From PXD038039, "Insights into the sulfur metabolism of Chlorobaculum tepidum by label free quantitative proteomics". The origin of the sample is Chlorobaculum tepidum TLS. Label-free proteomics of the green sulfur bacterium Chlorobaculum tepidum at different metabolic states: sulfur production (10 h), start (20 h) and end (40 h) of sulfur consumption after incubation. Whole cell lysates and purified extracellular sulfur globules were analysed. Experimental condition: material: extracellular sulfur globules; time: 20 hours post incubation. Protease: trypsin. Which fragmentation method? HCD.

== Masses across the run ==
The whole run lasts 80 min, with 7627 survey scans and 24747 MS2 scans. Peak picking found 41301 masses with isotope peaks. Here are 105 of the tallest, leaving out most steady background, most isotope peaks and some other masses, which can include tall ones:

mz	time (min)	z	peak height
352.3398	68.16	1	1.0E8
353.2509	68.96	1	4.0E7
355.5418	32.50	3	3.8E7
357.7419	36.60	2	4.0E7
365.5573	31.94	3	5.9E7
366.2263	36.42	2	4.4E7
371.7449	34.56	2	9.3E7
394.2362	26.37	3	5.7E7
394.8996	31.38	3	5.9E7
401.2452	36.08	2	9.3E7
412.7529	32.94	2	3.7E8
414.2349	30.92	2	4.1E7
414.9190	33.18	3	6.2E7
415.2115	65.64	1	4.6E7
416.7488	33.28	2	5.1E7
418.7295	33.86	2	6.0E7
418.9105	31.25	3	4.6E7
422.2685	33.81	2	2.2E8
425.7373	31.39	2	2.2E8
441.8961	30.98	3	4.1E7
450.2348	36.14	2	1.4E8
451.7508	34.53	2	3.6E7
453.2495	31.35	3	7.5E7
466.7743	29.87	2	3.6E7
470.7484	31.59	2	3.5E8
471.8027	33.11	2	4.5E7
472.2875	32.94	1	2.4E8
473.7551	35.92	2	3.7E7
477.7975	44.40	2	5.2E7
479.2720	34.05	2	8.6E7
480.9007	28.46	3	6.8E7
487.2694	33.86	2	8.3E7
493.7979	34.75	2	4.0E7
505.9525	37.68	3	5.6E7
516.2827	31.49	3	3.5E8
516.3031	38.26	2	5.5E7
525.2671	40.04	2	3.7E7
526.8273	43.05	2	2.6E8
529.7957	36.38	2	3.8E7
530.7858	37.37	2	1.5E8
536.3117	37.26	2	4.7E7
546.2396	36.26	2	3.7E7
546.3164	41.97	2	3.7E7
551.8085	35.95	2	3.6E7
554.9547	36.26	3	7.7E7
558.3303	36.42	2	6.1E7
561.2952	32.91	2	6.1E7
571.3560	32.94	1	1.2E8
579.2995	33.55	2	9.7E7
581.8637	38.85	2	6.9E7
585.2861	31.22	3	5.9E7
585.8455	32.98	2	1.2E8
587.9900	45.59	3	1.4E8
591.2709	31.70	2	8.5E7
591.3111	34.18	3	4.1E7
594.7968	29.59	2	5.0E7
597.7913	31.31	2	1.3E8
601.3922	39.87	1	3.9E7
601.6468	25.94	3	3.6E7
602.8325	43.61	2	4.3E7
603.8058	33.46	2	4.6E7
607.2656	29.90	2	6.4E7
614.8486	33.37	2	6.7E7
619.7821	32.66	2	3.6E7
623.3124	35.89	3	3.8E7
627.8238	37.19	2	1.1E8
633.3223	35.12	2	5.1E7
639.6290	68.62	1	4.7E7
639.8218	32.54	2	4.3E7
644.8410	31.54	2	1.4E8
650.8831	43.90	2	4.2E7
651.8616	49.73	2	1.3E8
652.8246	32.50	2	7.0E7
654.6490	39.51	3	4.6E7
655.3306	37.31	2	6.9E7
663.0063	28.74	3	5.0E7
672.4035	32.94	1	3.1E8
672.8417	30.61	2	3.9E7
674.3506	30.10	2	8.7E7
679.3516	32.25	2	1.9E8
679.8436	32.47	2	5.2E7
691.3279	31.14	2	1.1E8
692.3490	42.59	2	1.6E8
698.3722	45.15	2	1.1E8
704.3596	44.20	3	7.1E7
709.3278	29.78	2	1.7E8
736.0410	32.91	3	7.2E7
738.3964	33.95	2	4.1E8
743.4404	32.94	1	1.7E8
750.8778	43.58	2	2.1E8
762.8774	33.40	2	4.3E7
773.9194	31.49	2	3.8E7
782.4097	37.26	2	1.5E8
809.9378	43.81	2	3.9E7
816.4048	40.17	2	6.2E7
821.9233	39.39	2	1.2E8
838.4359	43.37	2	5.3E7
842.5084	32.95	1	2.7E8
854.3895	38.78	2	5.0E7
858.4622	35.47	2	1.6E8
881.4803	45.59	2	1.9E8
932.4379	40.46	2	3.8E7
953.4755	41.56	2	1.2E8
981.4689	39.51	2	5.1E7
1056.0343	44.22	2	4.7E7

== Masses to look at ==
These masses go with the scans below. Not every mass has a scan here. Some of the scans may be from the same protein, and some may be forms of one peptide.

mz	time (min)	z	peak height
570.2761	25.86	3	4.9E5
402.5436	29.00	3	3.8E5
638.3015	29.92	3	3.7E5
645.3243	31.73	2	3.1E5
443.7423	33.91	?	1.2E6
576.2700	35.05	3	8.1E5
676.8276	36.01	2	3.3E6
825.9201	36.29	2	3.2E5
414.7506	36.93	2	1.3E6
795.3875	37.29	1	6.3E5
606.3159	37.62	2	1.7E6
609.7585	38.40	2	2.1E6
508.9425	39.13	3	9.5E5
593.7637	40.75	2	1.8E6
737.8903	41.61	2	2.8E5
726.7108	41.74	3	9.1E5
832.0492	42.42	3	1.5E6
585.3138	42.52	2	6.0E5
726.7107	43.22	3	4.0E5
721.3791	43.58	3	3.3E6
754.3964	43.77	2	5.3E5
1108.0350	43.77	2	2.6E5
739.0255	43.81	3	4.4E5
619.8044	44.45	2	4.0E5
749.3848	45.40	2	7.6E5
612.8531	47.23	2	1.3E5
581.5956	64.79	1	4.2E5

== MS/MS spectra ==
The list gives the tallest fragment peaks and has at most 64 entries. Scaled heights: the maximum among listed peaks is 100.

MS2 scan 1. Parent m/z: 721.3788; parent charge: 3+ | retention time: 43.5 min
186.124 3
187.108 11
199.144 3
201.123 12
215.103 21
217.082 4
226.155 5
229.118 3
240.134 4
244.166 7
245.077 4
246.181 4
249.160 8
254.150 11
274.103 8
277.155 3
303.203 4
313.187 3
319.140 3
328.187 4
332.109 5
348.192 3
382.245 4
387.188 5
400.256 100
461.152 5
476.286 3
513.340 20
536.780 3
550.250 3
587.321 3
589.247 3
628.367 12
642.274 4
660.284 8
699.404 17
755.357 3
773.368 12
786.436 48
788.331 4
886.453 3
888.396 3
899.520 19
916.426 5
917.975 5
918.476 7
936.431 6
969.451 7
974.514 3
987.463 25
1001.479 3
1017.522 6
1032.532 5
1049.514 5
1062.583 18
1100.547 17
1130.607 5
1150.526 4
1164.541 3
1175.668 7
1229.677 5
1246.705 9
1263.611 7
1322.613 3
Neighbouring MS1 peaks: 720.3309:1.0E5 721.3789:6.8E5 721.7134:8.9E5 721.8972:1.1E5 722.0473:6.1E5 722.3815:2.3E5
Assignment: VDISEDEKAIYLSADIPGVK
Posterior probability: 99%
Explained peaks:
400.256 y4
786.436 y8
987.463 b9
215.103 b2
513.340 y5
899.520 y9
1062.583 y10
1100.547 b10
699.404 y7
628.367 y6
201.123 int IS
254.150 int PGV
187.108 a2
1246.705 y12
274.103 int SAD
249.160 int IY-28
1175.668 y11
969.451 b9-18
918.476 y17^2 M+1
1263.611 b11
332.109 int SED
387.188 int LSAD
916.426 b8
461.152 int SEDE
1229.677 y12-17
917.975 y17^2
303.203 y3
788.331 b7
246.181 y2
328.187 b3
217.082 int SE
245.077 int ED
382.245 y4-18
229.118 int DI
348.192 int AIY
277.155 int IY
974.514 y18^2
476.286 int KAIY

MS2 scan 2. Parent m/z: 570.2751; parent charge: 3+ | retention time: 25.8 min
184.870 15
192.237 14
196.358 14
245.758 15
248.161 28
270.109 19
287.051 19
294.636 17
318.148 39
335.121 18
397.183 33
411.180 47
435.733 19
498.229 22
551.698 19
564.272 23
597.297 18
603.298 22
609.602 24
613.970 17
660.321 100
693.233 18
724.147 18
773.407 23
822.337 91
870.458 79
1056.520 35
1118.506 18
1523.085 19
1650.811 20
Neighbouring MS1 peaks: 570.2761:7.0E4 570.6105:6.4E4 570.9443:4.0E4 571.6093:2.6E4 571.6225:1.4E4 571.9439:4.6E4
Assignment: QGTASAHGEPLGPEETK
Posterior probability: 90%
Explained peaks:
660.321 y6
822.337 b9-17
870.458 y8
411.180 b9-18^2
318.148 b7-18^2
1056.520 y10
248.161 y2
773.407 y7
564.272 p-18^3
603.298 y5
498.229 b6-18
435.733 y8^2
270.109 b3-17
597.297 y11^2

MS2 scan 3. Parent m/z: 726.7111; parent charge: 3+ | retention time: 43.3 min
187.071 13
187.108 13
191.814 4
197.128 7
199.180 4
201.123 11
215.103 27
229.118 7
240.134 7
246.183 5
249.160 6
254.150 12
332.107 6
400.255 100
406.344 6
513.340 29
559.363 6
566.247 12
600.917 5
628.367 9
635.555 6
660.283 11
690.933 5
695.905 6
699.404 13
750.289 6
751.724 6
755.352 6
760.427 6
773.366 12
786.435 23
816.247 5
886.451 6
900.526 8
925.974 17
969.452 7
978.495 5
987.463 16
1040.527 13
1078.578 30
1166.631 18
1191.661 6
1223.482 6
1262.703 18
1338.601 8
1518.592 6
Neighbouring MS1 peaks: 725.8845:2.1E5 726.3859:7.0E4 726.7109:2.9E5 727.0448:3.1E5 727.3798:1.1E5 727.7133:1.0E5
Assignment: unassigned

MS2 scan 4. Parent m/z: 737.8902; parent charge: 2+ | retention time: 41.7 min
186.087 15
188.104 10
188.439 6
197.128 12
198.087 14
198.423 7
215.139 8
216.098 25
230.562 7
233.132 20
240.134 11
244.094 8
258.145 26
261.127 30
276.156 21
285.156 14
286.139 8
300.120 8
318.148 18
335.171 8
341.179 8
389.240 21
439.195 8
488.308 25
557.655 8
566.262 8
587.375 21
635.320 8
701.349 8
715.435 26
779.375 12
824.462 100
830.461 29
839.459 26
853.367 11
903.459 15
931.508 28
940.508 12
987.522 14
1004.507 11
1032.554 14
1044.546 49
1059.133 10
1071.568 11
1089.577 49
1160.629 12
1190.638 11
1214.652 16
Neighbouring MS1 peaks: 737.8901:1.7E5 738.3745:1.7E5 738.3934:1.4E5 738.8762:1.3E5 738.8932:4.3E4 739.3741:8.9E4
Assignment: M[+15.9949]LGLGYPAGPVIDR
Posterior probability: 90%
Explained peaks:
824.462 y8
1044.546 y10
261.127 b2
233.132 a2
318.148 b3
1214.652 y12
987.522 y9
197.128 b2-64

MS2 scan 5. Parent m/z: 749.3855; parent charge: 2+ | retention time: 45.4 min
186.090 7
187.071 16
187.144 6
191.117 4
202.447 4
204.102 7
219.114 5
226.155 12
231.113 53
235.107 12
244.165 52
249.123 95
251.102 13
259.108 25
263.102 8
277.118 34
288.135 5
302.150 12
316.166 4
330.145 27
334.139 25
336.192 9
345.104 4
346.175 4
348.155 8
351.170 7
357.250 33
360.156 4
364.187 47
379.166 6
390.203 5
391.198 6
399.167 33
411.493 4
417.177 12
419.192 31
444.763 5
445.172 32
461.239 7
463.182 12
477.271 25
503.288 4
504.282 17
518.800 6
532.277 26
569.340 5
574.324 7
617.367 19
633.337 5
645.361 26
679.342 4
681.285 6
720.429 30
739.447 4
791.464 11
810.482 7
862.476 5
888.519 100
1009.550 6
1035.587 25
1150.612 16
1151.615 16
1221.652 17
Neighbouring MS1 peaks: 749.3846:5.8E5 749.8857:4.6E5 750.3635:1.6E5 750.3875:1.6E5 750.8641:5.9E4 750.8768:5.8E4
Assignment: unassigned

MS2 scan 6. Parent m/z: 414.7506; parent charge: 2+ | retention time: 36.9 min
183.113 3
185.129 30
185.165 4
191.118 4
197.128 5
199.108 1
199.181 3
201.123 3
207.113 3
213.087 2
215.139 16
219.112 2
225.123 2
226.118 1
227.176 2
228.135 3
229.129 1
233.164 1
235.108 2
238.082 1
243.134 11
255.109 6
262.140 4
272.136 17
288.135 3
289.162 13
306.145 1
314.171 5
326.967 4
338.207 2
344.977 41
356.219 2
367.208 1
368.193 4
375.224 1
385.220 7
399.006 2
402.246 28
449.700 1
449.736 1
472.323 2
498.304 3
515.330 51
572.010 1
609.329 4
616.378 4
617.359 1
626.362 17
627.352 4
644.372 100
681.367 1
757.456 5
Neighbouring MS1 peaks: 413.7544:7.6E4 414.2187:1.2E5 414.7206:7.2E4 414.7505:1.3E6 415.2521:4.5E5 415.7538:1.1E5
Assignment: ALELLNR
Posterior probability: 99%
Explained peaks:
644.372 y5
515.330 y4
185.129 b2
402.246 y3
272.136 y2-17
626.362 y5-18
215.139 int LE-28
289.162 y2
243.134 int LE
385.220 y3-17
314.171 b3
757.456 y6
627.352 y5-17
228.135 int LN
498.304 y4-17
199.181 int LL-28
227.176 int LL
338.207 int LEL-18
356.219 int LEL
225.123 int LE-18

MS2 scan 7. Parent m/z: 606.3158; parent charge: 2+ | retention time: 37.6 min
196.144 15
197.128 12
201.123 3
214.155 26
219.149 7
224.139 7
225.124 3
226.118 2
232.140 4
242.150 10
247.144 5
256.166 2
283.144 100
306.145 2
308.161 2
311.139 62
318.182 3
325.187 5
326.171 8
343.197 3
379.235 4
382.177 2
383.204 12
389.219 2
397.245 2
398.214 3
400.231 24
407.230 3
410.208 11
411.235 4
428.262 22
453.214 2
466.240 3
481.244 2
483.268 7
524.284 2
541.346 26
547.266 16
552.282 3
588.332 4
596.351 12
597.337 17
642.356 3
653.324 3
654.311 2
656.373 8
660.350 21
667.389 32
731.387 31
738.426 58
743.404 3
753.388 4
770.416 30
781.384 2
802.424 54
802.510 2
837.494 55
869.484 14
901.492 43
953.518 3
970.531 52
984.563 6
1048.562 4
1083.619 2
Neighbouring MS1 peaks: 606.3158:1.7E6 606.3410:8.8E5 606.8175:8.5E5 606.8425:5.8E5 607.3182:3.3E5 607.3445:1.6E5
Assignment: YFVAAIM[+15.9949]PQR
Posterior probability: 99%
Explained peaks:
283.144 a2
311.139 b2
738.426 y7-64
837.494 y8-64
802.424 y7
901.492 y8
667.389 y6-64
731.387 y6
400.231 y3
660.350 y5
547.266 y4
596.351 y5-64
383.204 y3-17
410.208 b3
242.150 int VAA
483.268 y4-64
219.149 int FV-28
984.563 y9-64
247.144 int FV
1048.562 y9
318.182 int FVA
552.282 b5
481.244 b4
389.219 int FVAA
226.118 int PQ
524.284 a5
256.166 int AAI

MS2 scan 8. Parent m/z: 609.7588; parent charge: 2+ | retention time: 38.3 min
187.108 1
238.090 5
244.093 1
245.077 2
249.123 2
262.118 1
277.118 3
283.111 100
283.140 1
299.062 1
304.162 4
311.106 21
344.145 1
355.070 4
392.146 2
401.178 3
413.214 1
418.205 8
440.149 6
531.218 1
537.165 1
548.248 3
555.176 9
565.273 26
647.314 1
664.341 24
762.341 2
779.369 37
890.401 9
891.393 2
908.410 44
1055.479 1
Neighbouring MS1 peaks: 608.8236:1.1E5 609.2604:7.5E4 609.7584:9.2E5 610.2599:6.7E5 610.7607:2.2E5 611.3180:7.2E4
Assignment: M[+31.9898]FEDVFNER
Posterior probability: 90%
Explained peaks:
283.111 a2
908.410 y7
779.369 y6
565.273 y4
664.341 y5
311.106 b2
890.401 y7-18
555.176 b4
418.205 y3
440.149 b3
304.162 y2
548.248 y4-17
401.178 y3-17
277.118 int FE
249.123 int FE-28
392.146 int FED
891.393 y7-17
762.341 y6-17
245.077 int ED
244.093 int NE
1055.479 y8
537.165 b4-18
283.140 y4^2
262.118 int FN
647.314 y5-17
344.145 int EDV

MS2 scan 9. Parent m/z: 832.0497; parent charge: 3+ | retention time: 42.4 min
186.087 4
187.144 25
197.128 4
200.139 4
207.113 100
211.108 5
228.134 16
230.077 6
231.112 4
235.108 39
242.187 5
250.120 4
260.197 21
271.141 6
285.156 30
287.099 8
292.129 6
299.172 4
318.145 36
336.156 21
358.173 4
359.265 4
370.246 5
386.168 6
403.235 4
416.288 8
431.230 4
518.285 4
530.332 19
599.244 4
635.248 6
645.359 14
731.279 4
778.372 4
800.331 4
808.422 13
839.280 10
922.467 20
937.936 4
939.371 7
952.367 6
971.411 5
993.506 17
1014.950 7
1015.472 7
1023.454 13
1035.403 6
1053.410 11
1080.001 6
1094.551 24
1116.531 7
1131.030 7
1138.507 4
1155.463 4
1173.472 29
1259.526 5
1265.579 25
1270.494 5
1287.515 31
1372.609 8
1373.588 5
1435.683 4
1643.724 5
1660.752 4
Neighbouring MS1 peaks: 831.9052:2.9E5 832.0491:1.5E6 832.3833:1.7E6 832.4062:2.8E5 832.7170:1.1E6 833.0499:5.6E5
Assignment: SFTIGDNVDSDNITANYDNGVLK with a sodium ion in place of a proton (+21.982 Da); the site is not settled
Posterior probability: 90%
Explained peaks:
207.113 a2
235.108 b2
318.145 b3-18
1287.515 b12
1173.472 b11
1094.551 y10
336.156 b3
260.197 y2
922.467 y8
530.332 y5
993.506 y9
228.134 int NI
645.359 y6
808.422 y7
1023.454 y19^2
416.288 y4
287.099 int GDN
1014.950 y19-17^2
1080.001 y20^2
386.168 int GDNV
230.077 int DN
271.141 int NGV
1643.724 y15-17
1270.494 b12-17
971.411 b9
1259.526 a12
242.187 y2-18
186.087 int AN
1660.752 y15
359.265 y3
200.139 int NI-28
1155.463 b11-18
431.230 b4-18

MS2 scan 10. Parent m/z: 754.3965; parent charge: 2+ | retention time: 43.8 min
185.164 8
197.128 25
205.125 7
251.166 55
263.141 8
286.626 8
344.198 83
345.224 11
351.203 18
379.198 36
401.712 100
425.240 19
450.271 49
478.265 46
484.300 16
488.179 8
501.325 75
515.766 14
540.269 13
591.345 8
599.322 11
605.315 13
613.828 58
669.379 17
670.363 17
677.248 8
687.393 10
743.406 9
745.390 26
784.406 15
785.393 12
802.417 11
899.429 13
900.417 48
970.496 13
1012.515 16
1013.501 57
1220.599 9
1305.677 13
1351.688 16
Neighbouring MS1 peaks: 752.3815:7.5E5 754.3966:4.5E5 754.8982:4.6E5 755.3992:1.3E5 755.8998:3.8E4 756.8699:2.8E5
Assignment: [-17.0265]-QGLPVLDDADGRLR
Posterior probability: 99%
Explained peaks:
401.712 y7^2
501.325 y4
613.828 y11^2
1013.501 y9-17
450.271 a5
900.417 y8-17
478.265 b5
379.198 b4
745.390 p-18^2
197.128 int PV
425.240 int PVLD
351.203 a4
669.379 y6-18
484.300 y4-17
1012.515 y9-18
784.406 y7-18
515.766 y9^2
899.429 y8-18
540.269 int PVLDD
605.315 y11-17^2
785.393 y7-17
599.322 y5-17
802.417 y7
687.393 y6
1220.599 b12
591.345 b6

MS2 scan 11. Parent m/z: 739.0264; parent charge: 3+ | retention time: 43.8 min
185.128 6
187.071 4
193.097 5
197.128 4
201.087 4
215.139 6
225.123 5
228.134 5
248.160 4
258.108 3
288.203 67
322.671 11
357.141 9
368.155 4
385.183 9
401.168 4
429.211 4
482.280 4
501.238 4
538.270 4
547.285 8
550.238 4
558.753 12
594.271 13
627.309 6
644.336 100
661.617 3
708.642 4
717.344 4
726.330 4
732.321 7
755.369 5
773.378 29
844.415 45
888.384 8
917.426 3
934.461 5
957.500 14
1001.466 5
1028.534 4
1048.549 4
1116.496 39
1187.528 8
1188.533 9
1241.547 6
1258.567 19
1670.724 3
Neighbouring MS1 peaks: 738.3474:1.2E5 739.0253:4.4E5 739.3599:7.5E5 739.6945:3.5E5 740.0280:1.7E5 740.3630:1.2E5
Assignment: VGNNPSFDGLDAALAEPGSDIR
Posterior probability: 99%
Explained peaks:
644.336 y6
288.203 y2
844.415 y8
1116.496 b11
773.378 y7
1258.567 b13
957.500 y9
322.671 y6^2
385.183 b4
357.141 int PGSD
1188.533 b12 M+1
1187.528 b12
888.384 b9
547.285 y5
1241.547 b13-17
627.309 y6-17
185.128 int AL
1001.466 b10
755.369 y7-18
1028.534 y10
401.168 int DGLD
201.087 int AE
187.071 int DA
368.155 b4-17
258.108 int DAA

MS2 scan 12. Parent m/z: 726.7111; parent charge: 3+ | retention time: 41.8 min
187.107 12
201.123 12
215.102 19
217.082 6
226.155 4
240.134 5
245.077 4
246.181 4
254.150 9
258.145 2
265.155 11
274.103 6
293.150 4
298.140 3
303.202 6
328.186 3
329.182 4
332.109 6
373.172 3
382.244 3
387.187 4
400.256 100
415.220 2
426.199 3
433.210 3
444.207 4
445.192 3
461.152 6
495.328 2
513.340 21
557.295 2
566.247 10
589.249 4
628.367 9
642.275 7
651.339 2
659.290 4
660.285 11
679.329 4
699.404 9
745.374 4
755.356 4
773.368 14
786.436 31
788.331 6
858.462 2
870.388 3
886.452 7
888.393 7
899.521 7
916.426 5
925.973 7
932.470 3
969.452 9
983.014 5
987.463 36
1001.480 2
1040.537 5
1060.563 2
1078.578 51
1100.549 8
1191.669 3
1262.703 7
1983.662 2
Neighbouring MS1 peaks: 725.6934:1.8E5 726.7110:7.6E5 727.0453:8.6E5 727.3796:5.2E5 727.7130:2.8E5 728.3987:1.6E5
Assignment: not identified

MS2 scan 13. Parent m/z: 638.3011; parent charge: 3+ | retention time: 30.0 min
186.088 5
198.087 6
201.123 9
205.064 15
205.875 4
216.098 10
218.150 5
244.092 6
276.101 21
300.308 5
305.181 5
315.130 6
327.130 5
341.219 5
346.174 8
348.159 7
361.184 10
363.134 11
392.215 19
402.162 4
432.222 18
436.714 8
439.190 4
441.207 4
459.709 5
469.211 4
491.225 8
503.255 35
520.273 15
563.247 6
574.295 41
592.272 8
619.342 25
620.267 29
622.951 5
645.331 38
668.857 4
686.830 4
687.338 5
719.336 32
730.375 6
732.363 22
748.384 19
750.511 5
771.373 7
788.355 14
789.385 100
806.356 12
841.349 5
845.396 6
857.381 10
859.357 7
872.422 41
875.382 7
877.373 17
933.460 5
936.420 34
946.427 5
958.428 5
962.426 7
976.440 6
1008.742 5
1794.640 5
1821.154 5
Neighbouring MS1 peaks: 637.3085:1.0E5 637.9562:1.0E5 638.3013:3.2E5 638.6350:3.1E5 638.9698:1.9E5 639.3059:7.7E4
Assignment: no reliable match
Part of the spectrum fits: SIM[+15.9949]QSAGDAVM[+15.9949]GSAAAAGER (3+, m/z 637.96): b2 201.123, b3 348.159, y3 361.184, y4 432.222, y5 503.255, b5 563.247, y6 574.295, y7 645.331, y8 732.363, y9 789.385, b9 877.373, y10 936.420, b10 976.440

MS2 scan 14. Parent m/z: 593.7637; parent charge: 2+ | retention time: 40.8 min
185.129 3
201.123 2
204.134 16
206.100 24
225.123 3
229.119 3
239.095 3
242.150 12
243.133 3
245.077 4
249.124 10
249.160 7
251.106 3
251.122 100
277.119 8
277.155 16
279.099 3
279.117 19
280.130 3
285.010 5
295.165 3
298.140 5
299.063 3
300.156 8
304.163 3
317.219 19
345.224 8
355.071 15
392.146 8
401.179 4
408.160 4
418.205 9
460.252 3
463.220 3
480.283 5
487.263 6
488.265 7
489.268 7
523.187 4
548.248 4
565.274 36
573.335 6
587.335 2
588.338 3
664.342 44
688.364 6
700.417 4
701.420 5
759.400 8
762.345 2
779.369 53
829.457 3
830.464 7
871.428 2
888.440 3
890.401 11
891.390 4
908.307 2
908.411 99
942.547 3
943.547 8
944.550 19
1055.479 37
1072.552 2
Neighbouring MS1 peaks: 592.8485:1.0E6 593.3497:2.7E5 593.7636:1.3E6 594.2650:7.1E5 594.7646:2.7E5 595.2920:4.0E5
Relative to scan 8, the neutral mass is about 31.99 Da lighter. The peaks in common include scan 8's y2, y3, y4, y5, y6, y7 and y8. Shifted by that mass: scan 8's b2 to 279.117, b3 to 408.160, b4 to 523.187.
Assignment: MFEDVFNER
Posterior probability: 99%
Explained peaks:
251.122 a2
908.411 y7
779.369 y6
664.342 y5
1055.479 y8
565.274 y4
279.117 b2
890.401 y7-18
249.124 int FE-28
418.205 y3
392.146 int FED
277.119 int FE
891.390 y7-17
401.179 y3-17
408.160 b3
548.248 y4-17
523.187 b4
245.077 int ED
304.163 y2
762.345 y6-17

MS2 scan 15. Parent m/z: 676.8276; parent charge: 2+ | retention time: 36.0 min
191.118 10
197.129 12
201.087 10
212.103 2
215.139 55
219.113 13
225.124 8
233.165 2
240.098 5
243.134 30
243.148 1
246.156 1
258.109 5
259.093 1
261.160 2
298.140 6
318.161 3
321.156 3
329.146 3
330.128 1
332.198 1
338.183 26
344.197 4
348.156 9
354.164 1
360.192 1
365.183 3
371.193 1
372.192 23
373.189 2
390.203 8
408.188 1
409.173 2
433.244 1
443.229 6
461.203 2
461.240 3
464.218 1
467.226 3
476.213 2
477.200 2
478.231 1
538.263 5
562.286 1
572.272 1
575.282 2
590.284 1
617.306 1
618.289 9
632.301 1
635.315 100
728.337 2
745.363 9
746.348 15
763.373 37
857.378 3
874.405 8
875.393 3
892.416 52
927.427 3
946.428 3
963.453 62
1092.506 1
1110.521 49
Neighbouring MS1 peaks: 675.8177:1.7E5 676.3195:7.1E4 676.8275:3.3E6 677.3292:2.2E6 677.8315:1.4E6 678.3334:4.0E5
Assignment: ELFAEQPAEYR
Posterior probability: 99%
Explained peaks:
635.315 y5
963.453 y8
215.139 a2
892.416 y7
1110.521 y9
763.373 y6
243.134 b2
338.183 y2
372.192 b3-18
746.348 y6-17
219.113 int FA
201.087 int AE
191.118 int FA-28
348.156 int FAE
618.289 y5-17
745.363 y6-18
390.203 b3
225.124 b2-18
874.405 y7-18
443.229 b4-18
298.140 int PAE
240.098 int EQ-18
538.263 y4
258.109 int EQ
467.226 y3
321.156 y2-17
329.146 int AEQ
875.393 y7-17
946.428 y8-17
461.240 b4
318.161 y5^2
373.189 y6-18^2
461.203 int PAEY
476.213 int FAEQ
233.165 int LF-28
261.160 int LF
572.272 b5-18
332.198 int LFA
617.306 y5-18
1092.506 y9-18
562.286 a5
433.244 a4
590.284 b5

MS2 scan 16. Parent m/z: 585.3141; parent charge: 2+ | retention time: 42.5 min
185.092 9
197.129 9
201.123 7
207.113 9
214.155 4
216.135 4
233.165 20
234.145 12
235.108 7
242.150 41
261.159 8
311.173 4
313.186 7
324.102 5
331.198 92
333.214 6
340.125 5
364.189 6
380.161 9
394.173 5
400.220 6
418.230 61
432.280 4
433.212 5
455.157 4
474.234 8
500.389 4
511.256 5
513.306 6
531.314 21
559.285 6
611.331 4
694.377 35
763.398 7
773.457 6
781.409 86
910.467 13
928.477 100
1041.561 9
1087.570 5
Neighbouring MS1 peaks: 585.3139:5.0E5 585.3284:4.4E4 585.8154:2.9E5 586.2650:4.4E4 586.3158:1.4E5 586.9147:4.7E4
Assignment: GAIFSYLSPSK
Posterior probability: 99%
Explained peaks:
928.477 y8
331.198 y3
781.409 y7
418.230 y4
242.150 b3
694.377 y6
531.314 y5
233.165 int IF-28
910.467 y8-18
234.145 y2
1041.561 y9
207.113 int FS-28
185.092 int SP
261.159 int IF
235.108 int FS
763.398 y7-18
313.186 y3-18
201.123 int LS
513.306 y5-18
364.189 int SYL
400.220 y4-18
511.256 int IFSY
216.135 y2-18
214.155 a3

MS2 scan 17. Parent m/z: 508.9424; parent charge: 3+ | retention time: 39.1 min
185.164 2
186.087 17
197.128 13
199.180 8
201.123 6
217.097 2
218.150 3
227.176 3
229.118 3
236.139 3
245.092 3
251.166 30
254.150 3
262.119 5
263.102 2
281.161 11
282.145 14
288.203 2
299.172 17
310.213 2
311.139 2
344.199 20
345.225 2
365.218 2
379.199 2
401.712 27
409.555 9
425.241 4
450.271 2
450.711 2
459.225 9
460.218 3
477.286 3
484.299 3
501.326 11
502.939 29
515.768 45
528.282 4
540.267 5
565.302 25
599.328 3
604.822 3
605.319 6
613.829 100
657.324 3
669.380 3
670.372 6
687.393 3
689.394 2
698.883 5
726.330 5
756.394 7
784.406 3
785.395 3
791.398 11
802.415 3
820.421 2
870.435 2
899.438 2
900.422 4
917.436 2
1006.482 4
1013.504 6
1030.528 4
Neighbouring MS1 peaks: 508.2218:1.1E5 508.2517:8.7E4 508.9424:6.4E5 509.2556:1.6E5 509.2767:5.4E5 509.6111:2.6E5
Against scan 10, the neutral mass is about 17.03 Da heavier. Recurring here: scan 10's y4, y6, y7, y7^2, y9^2 and y11^2.
Assignment: QGLPVLDDADGRLR
Posterior probability: 99%
Explained peaks:
613.829 y11^2
515.768 y9^2
251.166 y4^2
502.939 p-18^3
401.712 y7^2
565.302 y10^2
344.199 y6^2
299.172 b3
186.087 b2
282.145 b3-17
197.128 int PV
281.161 b3-18
501.326 y4
409.555 y11^3
459.225 y8^2
1013.504 y9-17
670.372 y12^2
605.319 y11-17^2
201.123 int LD-28
540.267 int PVLDD
698.883 y13^2
900.422 y8-17
1030.528 y9
1006.482 b10-18
425.241 int PVLD
802.415 y7
229.118 int LD
604.822 y11-18^2
484.299 y4-17
599.328 y5-17
784.406 y7-18
477.286 b5-18
785.395 y7-17
669.380 y6-18
687.393 y6
288.203 y2
310.213 int LPV
899.438 y8-18
379.199 b4-17
820.421 b8-18
917.436 y8
450.711 y8-17^2

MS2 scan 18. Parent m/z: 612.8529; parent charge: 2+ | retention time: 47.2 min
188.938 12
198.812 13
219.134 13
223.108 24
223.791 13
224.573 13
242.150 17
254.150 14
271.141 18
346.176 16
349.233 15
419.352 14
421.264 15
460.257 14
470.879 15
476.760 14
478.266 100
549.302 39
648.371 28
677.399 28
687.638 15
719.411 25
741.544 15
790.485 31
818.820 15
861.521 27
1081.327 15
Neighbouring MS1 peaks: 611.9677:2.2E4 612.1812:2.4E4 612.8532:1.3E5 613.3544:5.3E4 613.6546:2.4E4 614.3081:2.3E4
Assignment: YSLALFAAQIK
Posterior probability: 90%
Explained peaks:
790.485 y7
677.399 y6
861.521 y8
223.108 a2
271.141 int AAQ
346.176 b3-18

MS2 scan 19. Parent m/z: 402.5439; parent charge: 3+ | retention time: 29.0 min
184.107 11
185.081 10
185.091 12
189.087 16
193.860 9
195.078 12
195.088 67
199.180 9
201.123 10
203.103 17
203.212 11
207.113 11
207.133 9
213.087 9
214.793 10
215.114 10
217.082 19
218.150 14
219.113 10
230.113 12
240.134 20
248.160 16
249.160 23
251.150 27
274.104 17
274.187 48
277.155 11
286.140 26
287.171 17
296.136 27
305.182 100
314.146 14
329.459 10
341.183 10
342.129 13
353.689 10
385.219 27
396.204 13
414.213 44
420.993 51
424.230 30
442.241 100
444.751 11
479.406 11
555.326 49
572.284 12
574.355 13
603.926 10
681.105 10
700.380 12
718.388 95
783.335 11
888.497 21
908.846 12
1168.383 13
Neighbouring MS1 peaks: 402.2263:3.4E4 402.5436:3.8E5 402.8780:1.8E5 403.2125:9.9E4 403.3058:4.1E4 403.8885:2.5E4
Assignment: TTDGIYLHGTK
Posterior probability: 99%
Explained peaks:
442.241 y4
305.182 y3
718.388 y6
555.326 y5
414.213 int YLH
424.230 y4-18
296.136 int HGT
286.140 int DGI
888.497 y8
203.103 b2
287.171 y3-18
274.104 int TDG
248.160 y2
700.380 y6-18
185.091 b2-18
444.751 y8^2

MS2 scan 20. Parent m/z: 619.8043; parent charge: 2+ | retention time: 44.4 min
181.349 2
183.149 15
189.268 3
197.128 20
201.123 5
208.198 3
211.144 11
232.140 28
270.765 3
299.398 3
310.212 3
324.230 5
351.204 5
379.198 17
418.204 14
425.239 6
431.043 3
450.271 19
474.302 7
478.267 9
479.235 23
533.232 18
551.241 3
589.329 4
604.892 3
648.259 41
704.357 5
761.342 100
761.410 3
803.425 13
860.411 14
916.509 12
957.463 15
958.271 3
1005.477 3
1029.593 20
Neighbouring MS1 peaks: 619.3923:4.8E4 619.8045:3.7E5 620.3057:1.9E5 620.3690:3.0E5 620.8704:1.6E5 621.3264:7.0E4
Relative to scan 10, this peptide measures about 269.18 Da lighter. The peaks in common include scan 10's b4 and b5. Moved by the same mass, divided by the ion's charge: that scan's y4 to 232.140 (y2 here), y6 to 418.204 (y4 here), y7 to 533.232 (y5 here), y11^2 to 479.235 (y9^2 here).
Assignment: [-17.0265]-QGLPVLDDADGR
Posterior probability: 99%
Explained peaks:
761.342 y7
648.259 y6
232.140 y2
479.235 y9^2
197.128 int PV
450.271 a5
533.232 y5
379.198 b4
183.149 int LP-28
957.463 y9
860.411 y8
418.204 y4
211.144 int LP
478.267 b5
425.239 int PVLD
351.204 a4
310.212 int LPV

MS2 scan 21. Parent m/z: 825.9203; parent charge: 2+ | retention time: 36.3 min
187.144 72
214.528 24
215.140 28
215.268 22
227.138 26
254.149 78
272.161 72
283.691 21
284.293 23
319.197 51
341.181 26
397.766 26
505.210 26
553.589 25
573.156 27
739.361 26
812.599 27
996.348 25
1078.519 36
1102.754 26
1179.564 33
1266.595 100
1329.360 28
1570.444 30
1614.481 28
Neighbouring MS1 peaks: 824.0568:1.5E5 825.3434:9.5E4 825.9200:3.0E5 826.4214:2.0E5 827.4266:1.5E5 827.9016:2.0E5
Assignment: unassigned

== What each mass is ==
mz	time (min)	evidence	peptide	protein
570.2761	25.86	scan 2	QGTASAHGEPLGPEETK	tkt
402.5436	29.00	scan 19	TTDGIYLHGTK	yidC
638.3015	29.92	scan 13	not assigned	-
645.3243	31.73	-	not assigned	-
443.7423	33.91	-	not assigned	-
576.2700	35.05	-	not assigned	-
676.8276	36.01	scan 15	ELFAEQPAEYR	tkt
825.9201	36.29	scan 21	not assigned	-
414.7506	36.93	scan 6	ALELLNR	tkt
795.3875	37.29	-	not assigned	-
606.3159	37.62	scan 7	YFVAAIM[+15.9949]PQR	yidC
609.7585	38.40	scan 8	M[+31.9898]FEDVFNER	Heat shock protein, Hsp20 family (Q8KB28)
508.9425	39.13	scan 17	QGLPVLDDADGRLR	tkt
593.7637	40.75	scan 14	MFEDVFNER	Heat shock protein, Hsp20 family (Q8KB28)
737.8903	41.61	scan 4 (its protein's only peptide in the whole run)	M[+15.9949]LGLGYPAGPVIDR	tsaD (rests on one peptide)
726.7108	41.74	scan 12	not assigned	-
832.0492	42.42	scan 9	SFTIGDNVDSDNITANYDNGVLK and a sodium ion in place of a proton (+21.982 Da), position not fixed by the fragments	Heat shock protein, Hsp20 family (Q8KB28)
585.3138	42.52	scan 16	GAIFSYLSPSK	Dihydrolipoamide acetyltransferase, putative (Q8KF08)
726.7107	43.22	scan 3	not assigned	-
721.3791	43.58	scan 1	VDISEDEKAIYLSADIPGVK	Heat shock protein, Hsp20 family (Q8KB28)
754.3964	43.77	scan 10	[-17.0265]-QGLPVLDDADGRLR	tkt
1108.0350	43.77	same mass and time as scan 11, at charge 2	VGNNPSFDGLDAALAEPGSDIR	purT
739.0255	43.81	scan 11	VGNNPSFDGLDAALAEPGSDIR	purT
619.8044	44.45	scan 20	[-17.0265]-QGLPVLDDADGR	tkt
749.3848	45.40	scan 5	not assigned	-
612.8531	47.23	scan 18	YSLALFAAQIK	Dihydrolipoamide acetyltransferase, putative (Q8KF08)
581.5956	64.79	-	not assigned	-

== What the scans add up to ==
- Scans 1, 8, 9 and 14: 3 peptides of Heat shock protein, Hsp20 family (CT1970, Q8KB28). These scans cover residues 13-21, 39-58 and 101-123 of its 142 residues.
- Scans 2, 6, 10, 15, 17 and 20: 5 peptides of Transketolase (tkt, Q8KBB9). These scans cover residues 276-292, 537-550, 609-619 and 681-687 of its 688 residues.
- Scans 7 and 19: 2 peptides of Membrane protein insertase YidC (yidC, Q8KGG2). These scans cover residues 266-286 of its 590 residues.
- Scans 16 and 18: 2 peptides of Dihydrolipoamide acetyltransferase, putative (CT0524, Q8KF08). These scans cover residues 81-91 and 201-211 of its 289 residues.